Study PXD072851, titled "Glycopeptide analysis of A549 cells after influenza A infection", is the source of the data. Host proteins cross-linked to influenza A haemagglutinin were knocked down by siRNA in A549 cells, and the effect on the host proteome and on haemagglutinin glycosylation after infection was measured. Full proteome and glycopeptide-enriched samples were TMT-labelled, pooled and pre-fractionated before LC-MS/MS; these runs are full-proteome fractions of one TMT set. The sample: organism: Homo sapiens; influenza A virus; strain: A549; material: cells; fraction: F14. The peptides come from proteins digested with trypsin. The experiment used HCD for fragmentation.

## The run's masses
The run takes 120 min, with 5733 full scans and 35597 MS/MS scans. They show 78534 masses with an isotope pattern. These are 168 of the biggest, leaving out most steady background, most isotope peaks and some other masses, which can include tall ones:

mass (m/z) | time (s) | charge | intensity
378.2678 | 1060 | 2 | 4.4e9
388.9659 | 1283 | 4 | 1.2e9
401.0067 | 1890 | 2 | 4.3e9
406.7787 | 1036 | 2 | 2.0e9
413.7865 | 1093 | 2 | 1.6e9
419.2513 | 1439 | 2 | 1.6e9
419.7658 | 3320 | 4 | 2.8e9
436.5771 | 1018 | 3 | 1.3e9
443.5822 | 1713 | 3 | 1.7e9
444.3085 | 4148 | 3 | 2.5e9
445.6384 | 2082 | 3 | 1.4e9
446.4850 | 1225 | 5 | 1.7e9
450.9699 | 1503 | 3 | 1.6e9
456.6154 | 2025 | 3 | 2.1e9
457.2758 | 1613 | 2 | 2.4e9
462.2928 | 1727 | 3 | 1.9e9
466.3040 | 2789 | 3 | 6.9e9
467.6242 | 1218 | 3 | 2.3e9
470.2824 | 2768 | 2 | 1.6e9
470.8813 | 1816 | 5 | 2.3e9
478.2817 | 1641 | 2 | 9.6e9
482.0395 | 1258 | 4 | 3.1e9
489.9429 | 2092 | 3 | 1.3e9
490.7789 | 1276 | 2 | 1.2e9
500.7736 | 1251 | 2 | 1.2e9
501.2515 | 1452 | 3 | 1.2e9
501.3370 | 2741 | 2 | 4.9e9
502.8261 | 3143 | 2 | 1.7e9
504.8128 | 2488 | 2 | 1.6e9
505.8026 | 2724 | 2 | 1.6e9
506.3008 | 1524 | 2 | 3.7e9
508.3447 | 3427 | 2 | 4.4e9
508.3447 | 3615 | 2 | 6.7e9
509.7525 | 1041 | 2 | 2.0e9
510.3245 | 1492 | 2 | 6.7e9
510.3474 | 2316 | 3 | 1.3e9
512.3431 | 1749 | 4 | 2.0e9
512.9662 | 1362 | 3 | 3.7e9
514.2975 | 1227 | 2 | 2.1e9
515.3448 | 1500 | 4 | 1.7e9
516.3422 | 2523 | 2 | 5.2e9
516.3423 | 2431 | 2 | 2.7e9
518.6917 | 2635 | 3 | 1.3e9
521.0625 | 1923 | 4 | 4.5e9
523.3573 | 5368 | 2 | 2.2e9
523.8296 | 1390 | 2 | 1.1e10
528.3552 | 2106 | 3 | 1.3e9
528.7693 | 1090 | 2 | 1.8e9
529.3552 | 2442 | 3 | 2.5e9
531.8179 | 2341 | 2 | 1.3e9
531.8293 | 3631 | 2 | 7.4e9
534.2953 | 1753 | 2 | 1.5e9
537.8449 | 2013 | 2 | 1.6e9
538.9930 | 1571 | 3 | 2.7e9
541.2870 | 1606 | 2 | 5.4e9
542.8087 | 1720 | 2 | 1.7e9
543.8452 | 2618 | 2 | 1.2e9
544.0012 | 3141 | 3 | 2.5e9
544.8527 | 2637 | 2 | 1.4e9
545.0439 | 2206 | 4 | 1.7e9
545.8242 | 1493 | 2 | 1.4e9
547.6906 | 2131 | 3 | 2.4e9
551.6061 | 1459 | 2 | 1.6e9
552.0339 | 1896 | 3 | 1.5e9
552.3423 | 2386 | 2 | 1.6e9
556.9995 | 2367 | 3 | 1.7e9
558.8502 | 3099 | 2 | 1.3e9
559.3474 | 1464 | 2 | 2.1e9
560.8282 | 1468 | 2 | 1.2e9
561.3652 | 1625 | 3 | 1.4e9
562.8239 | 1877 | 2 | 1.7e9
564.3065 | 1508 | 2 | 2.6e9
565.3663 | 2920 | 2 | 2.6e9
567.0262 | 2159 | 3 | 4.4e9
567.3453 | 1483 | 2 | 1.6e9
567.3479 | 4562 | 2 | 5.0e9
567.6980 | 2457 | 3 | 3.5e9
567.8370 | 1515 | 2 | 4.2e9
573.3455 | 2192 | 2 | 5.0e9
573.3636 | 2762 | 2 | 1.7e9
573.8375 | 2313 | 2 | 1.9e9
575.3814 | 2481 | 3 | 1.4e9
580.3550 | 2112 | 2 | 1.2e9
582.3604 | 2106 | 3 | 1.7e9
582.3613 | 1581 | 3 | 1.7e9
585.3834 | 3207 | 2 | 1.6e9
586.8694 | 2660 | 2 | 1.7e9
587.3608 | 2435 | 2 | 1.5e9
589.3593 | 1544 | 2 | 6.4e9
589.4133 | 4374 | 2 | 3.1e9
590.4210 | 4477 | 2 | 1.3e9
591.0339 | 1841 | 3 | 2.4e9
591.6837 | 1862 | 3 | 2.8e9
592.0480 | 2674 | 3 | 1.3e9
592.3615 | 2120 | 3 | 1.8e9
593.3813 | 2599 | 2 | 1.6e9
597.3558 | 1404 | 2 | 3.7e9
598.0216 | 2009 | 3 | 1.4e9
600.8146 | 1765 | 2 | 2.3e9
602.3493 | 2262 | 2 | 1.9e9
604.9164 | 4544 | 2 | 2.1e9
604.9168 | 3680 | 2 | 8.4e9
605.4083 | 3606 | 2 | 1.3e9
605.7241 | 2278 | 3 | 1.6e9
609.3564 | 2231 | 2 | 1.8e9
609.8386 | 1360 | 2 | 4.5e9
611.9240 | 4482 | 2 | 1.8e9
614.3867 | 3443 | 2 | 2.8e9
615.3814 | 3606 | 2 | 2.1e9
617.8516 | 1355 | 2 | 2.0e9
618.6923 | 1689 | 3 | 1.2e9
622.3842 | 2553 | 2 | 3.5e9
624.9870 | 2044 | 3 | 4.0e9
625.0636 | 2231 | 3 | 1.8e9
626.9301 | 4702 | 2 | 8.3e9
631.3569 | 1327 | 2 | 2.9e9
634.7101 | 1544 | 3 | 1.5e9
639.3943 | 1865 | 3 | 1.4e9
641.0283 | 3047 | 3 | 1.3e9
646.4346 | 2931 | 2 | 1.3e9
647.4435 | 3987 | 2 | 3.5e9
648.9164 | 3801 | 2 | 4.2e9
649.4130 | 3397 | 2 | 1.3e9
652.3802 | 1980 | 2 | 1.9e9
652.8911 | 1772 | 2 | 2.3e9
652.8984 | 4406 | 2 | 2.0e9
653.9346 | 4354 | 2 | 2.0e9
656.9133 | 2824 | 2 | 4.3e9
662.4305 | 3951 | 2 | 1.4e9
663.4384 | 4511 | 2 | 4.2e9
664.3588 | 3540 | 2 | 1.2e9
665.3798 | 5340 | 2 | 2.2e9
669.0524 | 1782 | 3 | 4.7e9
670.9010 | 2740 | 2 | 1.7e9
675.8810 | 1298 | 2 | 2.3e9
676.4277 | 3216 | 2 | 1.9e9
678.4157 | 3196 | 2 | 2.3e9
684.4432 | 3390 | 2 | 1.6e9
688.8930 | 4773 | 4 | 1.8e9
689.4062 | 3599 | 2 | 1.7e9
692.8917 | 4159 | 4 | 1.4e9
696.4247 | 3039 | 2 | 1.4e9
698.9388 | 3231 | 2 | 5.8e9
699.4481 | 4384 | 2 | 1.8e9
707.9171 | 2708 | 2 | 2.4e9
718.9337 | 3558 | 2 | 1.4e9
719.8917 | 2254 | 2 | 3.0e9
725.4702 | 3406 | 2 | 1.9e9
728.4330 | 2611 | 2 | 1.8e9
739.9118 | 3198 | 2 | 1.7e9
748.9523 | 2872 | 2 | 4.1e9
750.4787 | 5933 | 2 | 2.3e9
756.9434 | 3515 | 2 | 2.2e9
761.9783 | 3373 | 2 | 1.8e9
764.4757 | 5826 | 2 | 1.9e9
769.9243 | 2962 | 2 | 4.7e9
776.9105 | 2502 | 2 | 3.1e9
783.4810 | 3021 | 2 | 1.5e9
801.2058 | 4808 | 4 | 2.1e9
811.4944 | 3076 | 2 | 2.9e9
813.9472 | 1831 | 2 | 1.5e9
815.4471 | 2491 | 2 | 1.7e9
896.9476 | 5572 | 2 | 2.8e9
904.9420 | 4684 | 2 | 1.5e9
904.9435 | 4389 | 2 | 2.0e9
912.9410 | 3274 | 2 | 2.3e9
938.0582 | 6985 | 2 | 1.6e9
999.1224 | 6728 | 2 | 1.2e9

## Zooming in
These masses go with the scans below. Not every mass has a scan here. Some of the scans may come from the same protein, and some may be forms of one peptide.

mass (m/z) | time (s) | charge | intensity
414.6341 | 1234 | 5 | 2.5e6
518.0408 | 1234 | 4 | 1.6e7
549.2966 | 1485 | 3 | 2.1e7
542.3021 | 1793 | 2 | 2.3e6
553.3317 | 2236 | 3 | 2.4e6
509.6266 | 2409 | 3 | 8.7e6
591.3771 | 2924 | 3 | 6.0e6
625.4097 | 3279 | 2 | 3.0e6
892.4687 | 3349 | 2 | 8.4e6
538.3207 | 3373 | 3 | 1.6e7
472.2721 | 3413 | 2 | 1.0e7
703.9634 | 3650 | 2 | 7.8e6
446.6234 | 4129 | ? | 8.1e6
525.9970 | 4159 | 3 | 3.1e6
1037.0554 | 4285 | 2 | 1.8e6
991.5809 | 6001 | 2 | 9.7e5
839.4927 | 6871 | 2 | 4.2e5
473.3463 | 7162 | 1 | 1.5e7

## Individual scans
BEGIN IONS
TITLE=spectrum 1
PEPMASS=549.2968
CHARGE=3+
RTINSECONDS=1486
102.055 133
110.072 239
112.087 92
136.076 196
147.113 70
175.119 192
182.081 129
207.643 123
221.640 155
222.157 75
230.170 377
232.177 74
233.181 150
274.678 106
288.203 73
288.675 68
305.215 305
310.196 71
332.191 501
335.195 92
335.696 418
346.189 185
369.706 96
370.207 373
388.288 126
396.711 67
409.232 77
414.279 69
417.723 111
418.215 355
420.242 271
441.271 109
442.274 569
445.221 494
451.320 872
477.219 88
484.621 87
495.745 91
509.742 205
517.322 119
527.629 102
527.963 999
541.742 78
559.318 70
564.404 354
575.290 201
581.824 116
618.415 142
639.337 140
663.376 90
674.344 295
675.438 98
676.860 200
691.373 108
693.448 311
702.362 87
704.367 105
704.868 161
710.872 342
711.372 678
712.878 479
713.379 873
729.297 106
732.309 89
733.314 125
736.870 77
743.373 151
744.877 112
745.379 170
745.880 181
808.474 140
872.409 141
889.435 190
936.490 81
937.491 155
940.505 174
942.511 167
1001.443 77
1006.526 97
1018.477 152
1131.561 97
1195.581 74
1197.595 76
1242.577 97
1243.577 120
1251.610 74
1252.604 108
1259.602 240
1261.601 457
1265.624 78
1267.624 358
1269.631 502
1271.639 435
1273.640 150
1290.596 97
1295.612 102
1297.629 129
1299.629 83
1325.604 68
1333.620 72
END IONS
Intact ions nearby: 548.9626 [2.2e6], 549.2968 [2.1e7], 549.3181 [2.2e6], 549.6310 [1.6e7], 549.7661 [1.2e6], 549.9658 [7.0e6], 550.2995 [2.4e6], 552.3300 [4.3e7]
Best match: [+304.2071]-DRDM[+15.9949]DELK[+304.2071] (99%)
Interpreted peaks:
451.320: y1+
564.404: y2+
693.448: y3+
808.474: y4+
420.242: b1+
288.675: b2++
691.373: b3+
346.189: b3++
477.219: b5++
541.742: b6++
675.438: y3-H2O+
559.318: b2-NH3+
674.344: b3-NH3+
889.435: b5-CH4SO+
1018.477: b6-CH4SO+
1131.561: b7-CH4SO+
663.376: a3+
527.963: precursor-CH4SO+++
102.055: immonium E
112.087: immonium R-NH3
305.215: intact tag

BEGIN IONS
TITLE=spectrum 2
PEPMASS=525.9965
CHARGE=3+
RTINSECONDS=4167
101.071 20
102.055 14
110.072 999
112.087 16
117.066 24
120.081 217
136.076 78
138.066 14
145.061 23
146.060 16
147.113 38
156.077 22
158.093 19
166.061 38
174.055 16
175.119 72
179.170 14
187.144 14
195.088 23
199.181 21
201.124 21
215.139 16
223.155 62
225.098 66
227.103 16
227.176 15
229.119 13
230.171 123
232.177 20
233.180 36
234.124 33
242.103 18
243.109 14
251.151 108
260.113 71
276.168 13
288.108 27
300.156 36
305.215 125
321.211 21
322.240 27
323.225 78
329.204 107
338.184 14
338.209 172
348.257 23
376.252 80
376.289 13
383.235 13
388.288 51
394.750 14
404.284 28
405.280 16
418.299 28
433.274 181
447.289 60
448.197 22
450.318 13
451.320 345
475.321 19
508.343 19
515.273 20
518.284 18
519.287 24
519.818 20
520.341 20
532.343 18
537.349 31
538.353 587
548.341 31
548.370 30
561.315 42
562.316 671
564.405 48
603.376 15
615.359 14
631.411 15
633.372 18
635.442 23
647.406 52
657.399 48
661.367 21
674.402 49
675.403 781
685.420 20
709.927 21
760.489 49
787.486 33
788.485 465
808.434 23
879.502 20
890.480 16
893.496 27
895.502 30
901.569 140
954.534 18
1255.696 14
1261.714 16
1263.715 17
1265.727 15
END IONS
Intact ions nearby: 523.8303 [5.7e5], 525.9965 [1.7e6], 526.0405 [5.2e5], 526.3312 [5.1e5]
Best match: [+304.2071]-AADLLLHSK[+304.2071] (99%)
Interpreted peaks:
451.320: y1+
538.353: y2+
338.209: y3++
394.750: y4++
376.252: b1+
447.289: b2+
562.316: b3+
675.403: b4+
788.485: b5+
901.569: b6+
519.818: b7++
520.341: y2-H2O+
657.399: y3-H2O+
329.204: y3-H2O++
348.257: a1+
647.406: a4+
760.489: a5+
199.181: LL-CO internal
201.124: DL-CO internal
223.155: LH-CO internal
225.098: HS internal
227.176: LL internal
229.119: DL internal
251.151: LH internal
300.156: ADL internal
338.184: LHS internal
110.072: immonium H
305.215: intact tag

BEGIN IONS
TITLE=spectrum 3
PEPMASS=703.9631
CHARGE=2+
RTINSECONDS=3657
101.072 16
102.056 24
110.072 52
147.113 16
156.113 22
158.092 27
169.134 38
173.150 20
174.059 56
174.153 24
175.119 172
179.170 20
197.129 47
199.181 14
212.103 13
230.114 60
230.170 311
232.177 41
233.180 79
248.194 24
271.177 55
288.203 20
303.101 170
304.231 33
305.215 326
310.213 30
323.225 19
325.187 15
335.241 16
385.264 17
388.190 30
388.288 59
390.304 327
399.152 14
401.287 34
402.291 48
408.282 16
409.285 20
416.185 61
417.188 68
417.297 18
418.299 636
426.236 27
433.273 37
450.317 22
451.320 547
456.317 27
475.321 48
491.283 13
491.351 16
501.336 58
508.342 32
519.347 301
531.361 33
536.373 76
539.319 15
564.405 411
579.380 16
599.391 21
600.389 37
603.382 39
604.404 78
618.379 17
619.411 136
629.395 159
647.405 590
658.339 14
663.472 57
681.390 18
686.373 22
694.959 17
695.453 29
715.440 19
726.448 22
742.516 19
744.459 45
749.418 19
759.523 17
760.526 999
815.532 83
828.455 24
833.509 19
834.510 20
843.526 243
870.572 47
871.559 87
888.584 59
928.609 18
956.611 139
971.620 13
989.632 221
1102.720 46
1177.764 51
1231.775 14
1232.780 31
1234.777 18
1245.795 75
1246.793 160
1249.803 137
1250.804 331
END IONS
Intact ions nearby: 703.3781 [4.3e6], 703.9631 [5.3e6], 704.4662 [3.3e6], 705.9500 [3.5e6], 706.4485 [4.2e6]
Best match: [+304.2071]-ITQPVLK[+304.2071] (99%)
Interpreted peaks:
451.320: y1+
564.405: y2+
663.472: y3+
760.526: y4+
888.584: y5+
989.632: y6+
418.299: b1+
519.347: b2+
647.405: b3+
744.459: b4+
843.526: b5+
956.611: b6+
742.516: y4-H2O+
871.559: y5-NH3+
971.620: y6-H2O+
501.336: b2-H2O+
629.395: b3-H2O+
726.448: b4-H2O+
390.304: a1+
491.351: a2+
619.411: a3+
815.532: a5+
928.609: a6+
694.959: precursor-H2O++
695.453: precursor-NH3++
169.134: PV-CO internal
197.129: PV internal
212.103: TQ-H2O internal
230.114: TQ internal
310.213: PVL internal
325.187: QPV internal
426.236: TQPV internal
101.072: immonium Q
305.215: intact tag

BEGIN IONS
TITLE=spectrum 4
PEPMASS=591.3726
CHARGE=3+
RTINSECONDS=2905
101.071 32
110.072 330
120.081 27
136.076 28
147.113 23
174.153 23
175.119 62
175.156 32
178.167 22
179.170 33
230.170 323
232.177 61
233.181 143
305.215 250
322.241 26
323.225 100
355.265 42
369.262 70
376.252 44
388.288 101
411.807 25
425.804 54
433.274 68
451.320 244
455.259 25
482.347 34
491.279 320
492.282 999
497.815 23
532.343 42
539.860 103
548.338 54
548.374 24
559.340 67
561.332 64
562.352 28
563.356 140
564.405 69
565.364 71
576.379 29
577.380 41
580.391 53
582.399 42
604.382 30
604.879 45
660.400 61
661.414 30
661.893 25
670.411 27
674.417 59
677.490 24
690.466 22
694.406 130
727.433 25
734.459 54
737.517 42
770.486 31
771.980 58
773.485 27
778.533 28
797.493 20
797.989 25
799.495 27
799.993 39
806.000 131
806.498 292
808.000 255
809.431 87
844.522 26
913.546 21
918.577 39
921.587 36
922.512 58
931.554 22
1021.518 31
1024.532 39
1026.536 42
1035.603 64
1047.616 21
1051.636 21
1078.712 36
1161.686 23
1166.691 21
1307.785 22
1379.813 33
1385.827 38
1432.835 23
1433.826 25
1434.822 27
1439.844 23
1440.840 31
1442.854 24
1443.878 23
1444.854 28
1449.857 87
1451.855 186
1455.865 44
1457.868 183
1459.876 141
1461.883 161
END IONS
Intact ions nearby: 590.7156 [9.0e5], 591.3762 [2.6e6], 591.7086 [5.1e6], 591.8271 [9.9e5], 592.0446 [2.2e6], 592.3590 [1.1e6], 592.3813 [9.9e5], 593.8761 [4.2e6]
Best match: [+304.2071]-K[+304.2071]LLDENK[+304.2071] (90%)
Interpreted peaks:
451.320: y1+
565.364: y2+
694.406: y3+
809.431: y4+
922.512: y5+
1035.603: y6+
737.517: b1+
369.262: b1++
425.804: b2++
482.347: b3++
1078.712: b4+
539.860: b4++
604.382: b5++
548.338: y2-NH3+
305.215: intact tag
604.879: b5++ isotope

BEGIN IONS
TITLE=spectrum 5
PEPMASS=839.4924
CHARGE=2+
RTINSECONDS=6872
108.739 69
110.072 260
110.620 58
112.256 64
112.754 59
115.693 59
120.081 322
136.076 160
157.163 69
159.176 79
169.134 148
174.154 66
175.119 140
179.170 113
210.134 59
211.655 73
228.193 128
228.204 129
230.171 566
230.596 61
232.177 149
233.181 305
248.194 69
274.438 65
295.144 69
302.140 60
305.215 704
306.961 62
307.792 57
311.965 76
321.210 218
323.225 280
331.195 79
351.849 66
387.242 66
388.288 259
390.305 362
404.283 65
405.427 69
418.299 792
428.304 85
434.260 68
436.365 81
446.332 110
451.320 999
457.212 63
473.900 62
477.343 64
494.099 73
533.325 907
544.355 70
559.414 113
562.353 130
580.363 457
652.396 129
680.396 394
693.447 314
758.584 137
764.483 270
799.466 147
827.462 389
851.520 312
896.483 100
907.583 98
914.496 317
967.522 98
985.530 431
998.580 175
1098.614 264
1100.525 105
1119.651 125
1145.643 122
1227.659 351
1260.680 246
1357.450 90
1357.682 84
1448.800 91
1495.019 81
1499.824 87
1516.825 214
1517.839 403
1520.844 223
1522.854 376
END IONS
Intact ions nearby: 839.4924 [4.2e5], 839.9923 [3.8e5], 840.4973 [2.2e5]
Best match: [+304.2071]-IDFFSALEK[+304.2071] (99%)
Interpreted peaks:
451.320: y1+
580.363: y2+
693.447: y3+
764.483: y4+
851.520: y5+
998.580: y6+
1145.643: y7+
1260.680: y8+
418.299: b1+
533.325: b2+
680.396: b3+
827.462: b4+
914.496: b5+
985.530: b6+
1098.614: b7+
1227.659: b8+
562.353: y2-H2O+
896.483: b5-H2O+
967.522: b6-H2O+
390.305: a1+
652.396: a3+
799.466: a4+
295.144: FF internal
120.081: immonium F
305.215: intact tag

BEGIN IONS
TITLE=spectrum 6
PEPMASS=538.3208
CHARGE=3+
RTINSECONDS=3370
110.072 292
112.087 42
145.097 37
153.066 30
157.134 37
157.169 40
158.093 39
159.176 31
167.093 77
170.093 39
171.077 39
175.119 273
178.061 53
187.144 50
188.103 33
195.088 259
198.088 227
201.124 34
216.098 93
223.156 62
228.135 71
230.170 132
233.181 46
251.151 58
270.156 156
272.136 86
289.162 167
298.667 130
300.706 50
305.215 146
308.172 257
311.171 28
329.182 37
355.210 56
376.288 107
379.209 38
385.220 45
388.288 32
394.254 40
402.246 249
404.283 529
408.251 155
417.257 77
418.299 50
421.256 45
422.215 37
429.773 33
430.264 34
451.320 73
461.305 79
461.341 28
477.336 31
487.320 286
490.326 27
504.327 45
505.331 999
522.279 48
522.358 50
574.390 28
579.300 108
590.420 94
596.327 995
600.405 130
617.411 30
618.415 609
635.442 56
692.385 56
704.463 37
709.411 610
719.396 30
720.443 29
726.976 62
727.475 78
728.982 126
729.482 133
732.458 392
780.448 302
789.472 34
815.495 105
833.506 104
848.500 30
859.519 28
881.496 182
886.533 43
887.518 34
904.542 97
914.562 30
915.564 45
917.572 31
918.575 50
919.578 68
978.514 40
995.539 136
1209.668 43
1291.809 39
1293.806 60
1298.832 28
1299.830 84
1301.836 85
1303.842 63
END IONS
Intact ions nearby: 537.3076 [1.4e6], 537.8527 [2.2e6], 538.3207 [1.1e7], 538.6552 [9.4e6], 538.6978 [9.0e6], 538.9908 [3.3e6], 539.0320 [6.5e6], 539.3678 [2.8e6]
Best match: [+304.2071]-VTINTAIGHINR (99%)
Interpreted peaks:
175.119: y1+
289.162: y2+
402.246: y3+
270.156: y4++
596.327: y5+
298.667: y5++
709.411: y6+
355.210: y6++
780.448: y7+
881.496: y8+
995.539: y9+
1209.668: y11+
404.283: b1+
505.331: b2+
618.415: b3+
732.458: b4+
833.506: b5+
904.542: b6+
158.093: y1-NH3+
272.136: y2-NH3+
385.220: y3-NH3+
522.279: y4-NH3+
579.300: y5-NH3+
692.385: y6-NH3+
978.514: y9-NH3+
487.320: b2-H2O+
600.405: b3-H2O+
815.495: b5-H2O+
886.533: b6-H2O+
887.518: b6-NH3+
376.288: a1+
477.336: a2+
590.420: a3+
704.463: a4+
167.093: GH-CO internal
188.103: NT-CO internal
195.088: GH internal
198.088: NT-H2O internal
216.098: NT internal
223.156: HI-CO internal
228.135: IN internal
251.151: HI internal
308.172: IGH internal
311.171: TIN-H2O internal
329.182: TIN internal
379.209: AIGH internal
421.256: IGHI internal
422.215: GHIN internal
110.072: immonium H
112.087: immonium R-NH3
305.215: intact tag

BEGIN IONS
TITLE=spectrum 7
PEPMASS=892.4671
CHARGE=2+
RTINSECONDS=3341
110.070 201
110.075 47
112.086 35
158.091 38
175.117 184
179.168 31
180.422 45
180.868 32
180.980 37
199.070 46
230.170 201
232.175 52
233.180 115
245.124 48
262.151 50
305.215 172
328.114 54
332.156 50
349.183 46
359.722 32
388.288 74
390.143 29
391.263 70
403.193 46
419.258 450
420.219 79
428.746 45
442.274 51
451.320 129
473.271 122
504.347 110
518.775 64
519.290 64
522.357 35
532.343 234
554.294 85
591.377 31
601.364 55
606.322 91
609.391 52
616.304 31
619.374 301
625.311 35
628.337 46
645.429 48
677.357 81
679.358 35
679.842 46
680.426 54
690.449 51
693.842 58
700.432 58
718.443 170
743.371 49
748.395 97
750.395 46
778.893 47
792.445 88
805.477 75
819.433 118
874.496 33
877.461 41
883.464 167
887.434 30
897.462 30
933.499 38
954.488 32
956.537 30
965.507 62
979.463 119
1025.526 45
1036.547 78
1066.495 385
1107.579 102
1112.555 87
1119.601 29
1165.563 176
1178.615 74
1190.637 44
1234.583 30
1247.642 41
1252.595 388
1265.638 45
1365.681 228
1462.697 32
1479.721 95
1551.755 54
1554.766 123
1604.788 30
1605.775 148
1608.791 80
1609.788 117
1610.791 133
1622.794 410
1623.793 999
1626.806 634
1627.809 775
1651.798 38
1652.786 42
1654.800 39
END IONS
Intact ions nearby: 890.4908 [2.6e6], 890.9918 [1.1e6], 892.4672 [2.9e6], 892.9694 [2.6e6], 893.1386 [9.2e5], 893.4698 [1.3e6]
Best match: [+304.2071]-NLSVSC[+57.0215]AAASVASSR (99%)
Interpreted peaks:
175.117: y1+
262.151: y2+
349.183: y3+
420.219: y4+
519.290: y5+
606.322: y6+
677.357: y7+
748.395: y8+
819.433: y9+
979.463: y10+
1066.495: y11+
1165.563: y12+
1252.595: y13+
1365.681: y14+
419.258: b1+
532.343: b2+
619.374: b3+
718.443: b4+
805.477: b5+
965.507: b6+
1036.547: b7+
1107.579: b8+
1178.615: b9+
1265.638: b10+
158.091: y1-NH3+
245.124: y2-NH3+
332.156: y3-NH3+
403.193: y4-NH3+
1234.583: y13-H2O+
601.364: b3-H2O+
700.432: b4-H2O+
1247.642: b10-H2O+
391.263: a1+
504.347: a2+
591.377: a3+
690.449: a4+
883.464: precursor-H2O++
390.143: SC[+57.0215]AA internal
112.086: immonium R-NH3
305.215: intact tag

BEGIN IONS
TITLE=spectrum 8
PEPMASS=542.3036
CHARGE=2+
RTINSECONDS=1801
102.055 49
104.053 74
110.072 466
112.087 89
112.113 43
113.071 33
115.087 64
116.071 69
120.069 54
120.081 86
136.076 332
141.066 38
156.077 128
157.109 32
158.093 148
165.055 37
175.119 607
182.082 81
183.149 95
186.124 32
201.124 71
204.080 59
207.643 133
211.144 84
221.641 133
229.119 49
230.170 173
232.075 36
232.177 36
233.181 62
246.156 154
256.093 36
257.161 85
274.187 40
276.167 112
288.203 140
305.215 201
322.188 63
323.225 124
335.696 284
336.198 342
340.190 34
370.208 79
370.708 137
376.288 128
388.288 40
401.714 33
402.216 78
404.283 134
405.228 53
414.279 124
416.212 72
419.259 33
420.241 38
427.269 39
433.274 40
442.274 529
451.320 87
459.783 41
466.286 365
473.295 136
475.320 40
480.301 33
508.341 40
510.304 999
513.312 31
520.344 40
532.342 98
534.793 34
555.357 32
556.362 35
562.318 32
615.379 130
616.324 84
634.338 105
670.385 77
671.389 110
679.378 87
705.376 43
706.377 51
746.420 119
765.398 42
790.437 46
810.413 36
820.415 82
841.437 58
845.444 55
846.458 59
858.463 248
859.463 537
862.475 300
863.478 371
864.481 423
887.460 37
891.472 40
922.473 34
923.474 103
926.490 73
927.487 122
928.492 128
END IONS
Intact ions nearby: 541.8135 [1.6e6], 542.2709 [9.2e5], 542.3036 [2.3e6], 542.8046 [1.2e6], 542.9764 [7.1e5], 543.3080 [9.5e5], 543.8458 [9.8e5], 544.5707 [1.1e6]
Best match: [+304.2071]-VAGM[+15.9949]MVR (90%)
Interpreted peaks:
175.119: y1+
274.187: y2+
405.228: y3+
404.283: b1+
475.320: b2+
532.342: b3+
679.378: b4+
810.413: b5+
157.109: y1-H2O+
158.093: y1-NH3+
257.161: y2-NH3+
616.324: y6-CH4SO+
615.379: b4-CH4SO+
746.420: b5-CH4SO+
891.472: b6-H2O+
376.288: a1+
510.304: precursor-CH4SO++
104.053: immonium M
112.087: immonium R-NH3
305.215: intact tag

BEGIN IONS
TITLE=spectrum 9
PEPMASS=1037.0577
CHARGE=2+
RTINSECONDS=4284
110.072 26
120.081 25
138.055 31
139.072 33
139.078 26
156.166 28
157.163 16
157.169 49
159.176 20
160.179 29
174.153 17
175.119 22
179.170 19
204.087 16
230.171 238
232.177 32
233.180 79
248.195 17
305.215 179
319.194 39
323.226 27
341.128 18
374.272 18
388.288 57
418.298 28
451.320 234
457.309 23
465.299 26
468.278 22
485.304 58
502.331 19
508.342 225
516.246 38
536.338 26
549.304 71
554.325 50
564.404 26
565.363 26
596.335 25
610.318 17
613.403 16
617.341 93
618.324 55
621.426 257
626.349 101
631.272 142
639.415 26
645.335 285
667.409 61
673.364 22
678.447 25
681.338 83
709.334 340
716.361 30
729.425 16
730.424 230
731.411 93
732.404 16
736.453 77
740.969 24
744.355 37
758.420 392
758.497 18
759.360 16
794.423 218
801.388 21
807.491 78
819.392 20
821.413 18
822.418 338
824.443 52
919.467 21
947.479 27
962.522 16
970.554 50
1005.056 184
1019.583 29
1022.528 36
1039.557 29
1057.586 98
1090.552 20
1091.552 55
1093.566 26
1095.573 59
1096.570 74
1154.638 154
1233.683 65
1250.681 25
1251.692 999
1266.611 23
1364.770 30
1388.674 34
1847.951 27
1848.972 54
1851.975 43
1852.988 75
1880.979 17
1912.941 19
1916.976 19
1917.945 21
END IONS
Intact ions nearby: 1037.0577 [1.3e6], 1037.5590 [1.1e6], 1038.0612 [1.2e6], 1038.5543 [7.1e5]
Best match: [+304.2071]-PM[+15.9949]C[+57.0215]IPPSYADLGK[+304.2071] (99%)
Interpreted peaks:
451.320: y1+
508.342: y2+
621.426: y3+
736.453: y4+
807.491: y5+
970.554: y6+
1057.586: y7+
1154.638: y8+
1251.692: y9+
626.349: y9++
1364.770: y10+
549.304: b2+
709.334: b3+
822.418: b4+
919.467: b5+
1266.611: b8+
1233.683: y9-H2O+
617.341: y9-H2O++
485.304: b2-CH4SO+
645.335: b3-CH4SO+
758.420: b4-CH4SO+
1039.557: b7-CH4SO+
374.272: a1+
681.338: a3+
794.423: a4+
1005.056: precursor-CH4SO++
516.246: PPSYA internal
631.272: PPSYAD internal
305.215: intact tag

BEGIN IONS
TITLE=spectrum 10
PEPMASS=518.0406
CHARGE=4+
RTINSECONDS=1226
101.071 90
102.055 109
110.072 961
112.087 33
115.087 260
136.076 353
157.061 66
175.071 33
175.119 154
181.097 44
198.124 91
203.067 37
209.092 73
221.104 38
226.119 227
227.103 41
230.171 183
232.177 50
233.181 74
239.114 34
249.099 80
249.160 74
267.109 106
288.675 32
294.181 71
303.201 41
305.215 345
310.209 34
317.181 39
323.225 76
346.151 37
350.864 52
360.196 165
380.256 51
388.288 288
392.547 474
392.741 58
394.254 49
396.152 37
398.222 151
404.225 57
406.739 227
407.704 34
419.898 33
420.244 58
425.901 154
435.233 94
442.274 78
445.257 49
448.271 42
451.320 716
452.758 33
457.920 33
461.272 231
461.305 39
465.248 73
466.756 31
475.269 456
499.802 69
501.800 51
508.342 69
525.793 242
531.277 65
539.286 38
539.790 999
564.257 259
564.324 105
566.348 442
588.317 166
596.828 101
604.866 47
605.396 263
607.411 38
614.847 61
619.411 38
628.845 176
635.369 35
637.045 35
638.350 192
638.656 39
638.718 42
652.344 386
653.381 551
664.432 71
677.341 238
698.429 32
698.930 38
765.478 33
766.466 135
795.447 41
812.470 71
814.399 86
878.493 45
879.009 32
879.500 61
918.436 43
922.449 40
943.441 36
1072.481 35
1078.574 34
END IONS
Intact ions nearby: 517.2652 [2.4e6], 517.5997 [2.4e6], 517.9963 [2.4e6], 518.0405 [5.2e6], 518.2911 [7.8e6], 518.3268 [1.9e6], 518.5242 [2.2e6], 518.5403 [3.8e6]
Best match: [+304.2071]-DRVHHEPQLSDK[+304.2071] (99%)
Interpreted peaks:
451.320: y1+
566.348: y2+
653.381: y3+
766.466: y4+
419.898: y8+++
420.244: b1+
288.675: b2++
812.470: b4+
406.739: b4++
475.269: b5++
317.181: b5+++
1078.574: b6+
539.790: b6++
360.196: b6+++
588.317: b7++
392.547: b7+++
652.344: b8++
435.233: b8+++
635.369: y3-H2O+
795.447: b4-NH3+
398.222: b4-NH3++
466.756: b5-NH3++
531.277: b6-NH3++
175.071: SD-CO internal
198.124: PQ-CO internal
203.067: SD internal
209.092: EP-H2O internal
226.119: PQ internal
227.103: EP internal
239.114: HE-CO internal
249.099: HE-H2O internal
267.109: HE internal
101.071: immonium Q
102.055: immonium E
110.072: immonium H
112.087: immonium R-NH3
305.215: intact tag

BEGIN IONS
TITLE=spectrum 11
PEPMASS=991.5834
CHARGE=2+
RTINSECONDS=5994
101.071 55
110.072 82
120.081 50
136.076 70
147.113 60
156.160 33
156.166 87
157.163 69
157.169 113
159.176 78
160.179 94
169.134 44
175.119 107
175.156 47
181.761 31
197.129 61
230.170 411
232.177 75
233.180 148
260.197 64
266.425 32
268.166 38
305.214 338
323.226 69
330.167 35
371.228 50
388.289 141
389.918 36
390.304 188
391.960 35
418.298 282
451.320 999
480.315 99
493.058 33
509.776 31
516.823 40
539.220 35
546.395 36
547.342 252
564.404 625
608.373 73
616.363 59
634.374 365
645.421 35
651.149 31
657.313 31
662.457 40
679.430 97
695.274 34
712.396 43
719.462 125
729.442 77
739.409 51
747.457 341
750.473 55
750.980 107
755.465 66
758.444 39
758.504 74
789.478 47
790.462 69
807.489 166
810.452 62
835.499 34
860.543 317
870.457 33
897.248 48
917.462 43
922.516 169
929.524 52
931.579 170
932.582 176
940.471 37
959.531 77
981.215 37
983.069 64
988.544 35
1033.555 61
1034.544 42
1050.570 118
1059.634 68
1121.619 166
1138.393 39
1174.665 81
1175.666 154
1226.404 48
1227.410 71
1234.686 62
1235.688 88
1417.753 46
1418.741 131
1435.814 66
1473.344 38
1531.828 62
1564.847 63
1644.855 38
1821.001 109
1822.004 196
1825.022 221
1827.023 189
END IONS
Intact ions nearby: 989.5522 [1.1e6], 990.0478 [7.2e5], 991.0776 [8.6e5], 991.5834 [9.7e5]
Best match: [+304.2071]-LESILAQDQDLK[+304.2071] at M+1 (99%)
Interpreted peaks:
451.320: y1+
564.404: y2+
679.430: y3+
807.489: y4+
922.516: y5+
1050.570: y6+
1121.619: y7+
1234.686: y8+
418.298: b1+
547.342: b2+
634.374: b3+
747.457: b4+
860.543: b5+
931.579: b6+
1059.634: b7+
1174.665: b8+
1417.753: b10+
546.395: y2-H2O+
789.478: y4-H2O+
790.462: y4-NH3+
1033.555: y6-NH3+
616.363: b3-H2O+
729.442: b4-H2O+
390.304: a1+
719.462: a4+
330.167: ESI internal
101.071: immonium Q
305.214: intact tag
932.582: b6+ isotope
1175.666: b8+ isotope
1235.688: y8+ isotope

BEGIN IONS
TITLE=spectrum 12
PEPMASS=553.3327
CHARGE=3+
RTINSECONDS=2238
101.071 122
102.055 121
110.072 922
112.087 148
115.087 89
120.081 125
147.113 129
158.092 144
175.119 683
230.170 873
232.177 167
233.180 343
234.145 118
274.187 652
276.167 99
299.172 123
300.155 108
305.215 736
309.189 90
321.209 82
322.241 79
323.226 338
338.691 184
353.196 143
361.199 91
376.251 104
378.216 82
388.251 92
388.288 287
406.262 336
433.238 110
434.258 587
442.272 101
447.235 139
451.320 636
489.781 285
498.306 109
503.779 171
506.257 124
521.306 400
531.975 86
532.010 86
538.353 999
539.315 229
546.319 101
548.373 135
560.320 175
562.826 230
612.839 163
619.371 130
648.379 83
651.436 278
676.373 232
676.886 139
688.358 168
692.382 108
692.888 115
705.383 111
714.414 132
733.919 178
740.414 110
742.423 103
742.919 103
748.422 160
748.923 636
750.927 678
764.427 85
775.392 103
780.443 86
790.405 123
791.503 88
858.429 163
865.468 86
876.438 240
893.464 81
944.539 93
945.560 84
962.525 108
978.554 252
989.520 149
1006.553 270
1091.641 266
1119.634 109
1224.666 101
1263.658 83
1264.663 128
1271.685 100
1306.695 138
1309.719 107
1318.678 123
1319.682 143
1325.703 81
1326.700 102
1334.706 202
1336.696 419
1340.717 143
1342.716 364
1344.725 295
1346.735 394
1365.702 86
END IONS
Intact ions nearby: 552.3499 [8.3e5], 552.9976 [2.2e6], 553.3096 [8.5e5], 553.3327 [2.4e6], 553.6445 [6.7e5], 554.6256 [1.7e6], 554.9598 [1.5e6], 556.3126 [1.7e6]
Best match: [+304.2071]-ERDSTLISK[+304.2071] at M+1 (99%)
Interpreted peaks:
451.320: y1+
538.353: y2+
651.436: y3+
434.258: b1+
705.383: b3+
353.196: b3++
893.464: b5+
447.235: b5++
1006.553: b6+
503.779: b6++
1119.634: b7+
560.320: b7++
688.358: b3-NH3+
775.392: b4-NH3+
876.438: b5-NH3+
989.520: b6-NH3+
406.262: a1+
865.468: a5+
978.554: a6+
1091.641: a7+
102.055: immonium E
112.087: immonium R-NH3
305.215: intact tag

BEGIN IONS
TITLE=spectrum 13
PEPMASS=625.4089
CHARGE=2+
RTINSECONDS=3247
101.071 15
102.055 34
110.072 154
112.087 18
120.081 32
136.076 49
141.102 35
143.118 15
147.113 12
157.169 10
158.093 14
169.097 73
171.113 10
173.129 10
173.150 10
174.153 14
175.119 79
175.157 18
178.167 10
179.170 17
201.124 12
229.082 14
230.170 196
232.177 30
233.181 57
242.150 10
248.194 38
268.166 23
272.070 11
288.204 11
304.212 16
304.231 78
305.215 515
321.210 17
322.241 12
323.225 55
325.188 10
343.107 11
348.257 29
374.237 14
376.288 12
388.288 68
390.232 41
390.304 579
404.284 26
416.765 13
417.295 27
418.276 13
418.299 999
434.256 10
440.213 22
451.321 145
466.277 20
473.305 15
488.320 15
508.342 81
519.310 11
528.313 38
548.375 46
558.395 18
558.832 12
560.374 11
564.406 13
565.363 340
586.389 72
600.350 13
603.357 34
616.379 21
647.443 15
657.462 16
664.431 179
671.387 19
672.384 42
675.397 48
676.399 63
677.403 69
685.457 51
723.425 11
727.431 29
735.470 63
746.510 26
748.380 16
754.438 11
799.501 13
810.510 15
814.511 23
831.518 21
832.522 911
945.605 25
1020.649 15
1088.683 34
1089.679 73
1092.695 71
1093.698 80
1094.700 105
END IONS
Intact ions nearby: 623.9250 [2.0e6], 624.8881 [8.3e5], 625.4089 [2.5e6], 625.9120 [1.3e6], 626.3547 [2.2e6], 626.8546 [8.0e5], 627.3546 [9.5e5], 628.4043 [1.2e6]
Best match: [+304.2071]-IPAVGGK[+304.2071] (99%)
Interpreted peaks:
451.321: y1+
508.342: y2+
565.363: y3+
664.431: y4+
735.470: y5+
832.522: y6+
416.765: y6++
418.299: b1+
586.389: b3+
685.457: b4+
799.501: b6+
390.304: a1+
558.395: a3+
657.462: a4+
141.102: PA-CO internal
143.118: AV-CO internal
169.097: PA internal
171.113: AV internal
268.166: PAV internal
325.188: PAVG internal
305.215: intact tag

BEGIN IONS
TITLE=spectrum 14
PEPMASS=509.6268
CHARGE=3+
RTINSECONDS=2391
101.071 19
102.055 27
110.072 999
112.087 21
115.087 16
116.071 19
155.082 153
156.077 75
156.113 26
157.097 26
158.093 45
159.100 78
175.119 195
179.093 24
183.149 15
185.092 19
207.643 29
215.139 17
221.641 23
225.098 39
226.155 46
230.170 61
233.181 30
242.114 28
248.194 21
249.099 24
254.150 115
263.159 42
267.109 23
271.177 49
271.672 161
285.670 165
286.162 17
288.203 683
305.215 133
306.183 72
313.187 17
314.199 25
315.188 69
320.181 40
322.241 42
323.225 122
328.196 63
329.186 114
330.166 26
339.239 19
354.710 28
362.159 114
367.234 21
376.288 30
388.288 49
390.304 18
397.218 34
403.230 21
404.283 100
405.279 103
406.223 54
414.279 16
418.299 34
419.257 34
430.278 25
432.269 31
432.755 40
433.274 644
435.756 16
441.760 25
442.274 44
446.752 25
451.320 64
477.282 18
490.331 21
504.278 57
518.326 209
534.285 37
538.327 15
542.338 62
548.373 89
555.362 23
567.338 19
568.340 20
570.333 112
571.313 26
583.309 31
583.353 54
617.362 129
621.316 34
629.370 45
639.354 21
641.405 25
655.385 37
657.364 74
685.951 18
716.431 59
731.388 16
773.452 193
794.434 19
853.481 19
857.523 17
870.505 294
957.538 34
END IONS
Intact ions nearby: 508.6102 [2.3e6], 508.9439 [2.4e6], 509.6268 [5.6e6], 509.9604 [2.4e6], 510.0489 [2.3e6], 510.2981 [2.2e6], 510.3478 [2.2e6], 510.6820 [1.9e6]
Best match: [+304.2071]-QHSPGVLTDLR (99%)
Interpreted peaks:
175.119: y1+
288.203: y2+
403.230: y3+
504.278: y4+
617.362: y5+
716.431: y6+
773.452: y7+
870.505: y8+
435.756: y8++
957.538: y9+
433.274: b1+
570.333: b2+
285.670: b2++
657.364: b3+
329.186: b3++
406.223: b5++
158.093: y1-NH3+
271.177: y2-NH3+
853.481: y8-NH3+
639.354: b3-H2O+
320.181: b3-H2O++
397.218: b5-H2O++
446.752: b6-H2O++
405.279: a1+
542.338: a2+
629.370: a3+
155.082: PG internal
157.097: GV internal
185.092: SP internal
215.139: LT internal
225.098: HS internal
242.114: SPG internal
254.150: PGV internal
330.166: LTD internal
367.234: PGVL internal
583.309: PGVLTD internal
101.071: immonium Q
110.072: immonium H
112.087: immonium R-NH3
305.215: intact tag

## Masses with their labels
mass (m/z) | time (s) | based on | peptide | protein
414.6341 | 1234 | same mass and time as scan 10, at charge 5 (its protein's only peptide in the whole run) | [+304.2071]-DRVHHEPQLSDK[+304.2071] | CALU (rests on one peptide)
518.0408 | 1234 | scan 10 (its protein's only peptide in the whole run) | [+304.2071]-DRVHHEPQLSDK[+304.2071] | CALU (rests on one peptide)
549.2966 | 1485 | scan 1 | [+304.2071]-DRDM[+15.9949]DELK[+304.2071] | ATP1A1
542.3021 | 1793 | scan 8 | [+304.2071]-VAGM[+15.9949]MVR | DICER1
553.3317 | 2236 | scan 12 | [+304.2071]-ERDSTLISK[+304.2071] at M+1 | DICER1
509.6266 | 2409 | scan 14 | [+304.2071]-QHSPGVLTDLR | DICER1
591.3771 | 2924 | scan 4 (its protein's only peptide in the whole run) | [+304.2071]-K[+304.2071]LLDENK[+304.2071] | MAP3K7 (rests on one peptide)
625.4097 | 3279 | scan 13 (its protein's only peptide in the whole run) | [+304.2071]-IPAVGGK[+304.2071] | ARID2 (rests on one peptide)
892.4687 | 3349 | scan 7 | [+304.2071]-NLSVSC[+57.0215]AAASVASSR | DICER1
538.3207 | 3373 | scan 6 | [+304.2071]-VTINTAIGHINR | DICER1
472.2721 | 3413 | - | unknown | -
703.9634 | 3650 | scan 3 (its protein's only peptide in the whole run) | [+304.2071]-ITQPVLK[+304.2071] | METTL17 (rests on one peptide)
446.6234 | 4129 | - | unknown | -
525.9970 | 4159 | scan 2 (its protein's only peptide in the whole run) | [+304.2071]-AADLLLHSK[+304.2071] | SORL1 (rests on one peptide)
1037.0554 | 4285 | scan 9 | [+304.2071]-PM[+15.9949]C[+57.0215]IPPSYADLGK[+304.2071] | VDAC2
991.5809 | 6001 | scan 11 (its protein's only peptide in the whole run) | [+304.2071]-LESILAQDQDLK[+304.2071] at M+1 | DDX10 (rests on one peptide)
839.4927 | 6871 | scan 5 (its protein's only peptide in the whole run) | [+304.2071]-IDFFSALEK[+304.2071] | SSH2 (rests on one peptide)
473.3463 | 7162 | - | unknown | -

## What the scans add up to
- Scans 6, 7, 8, 12 and 14: 5 peptides of Endoribonuclease Dicer (DICER1, Q9UPY3). These scans cover residues 292-300, 321-327, 625-636, 1616-1630 and 1726-1736 of its 1922 residues.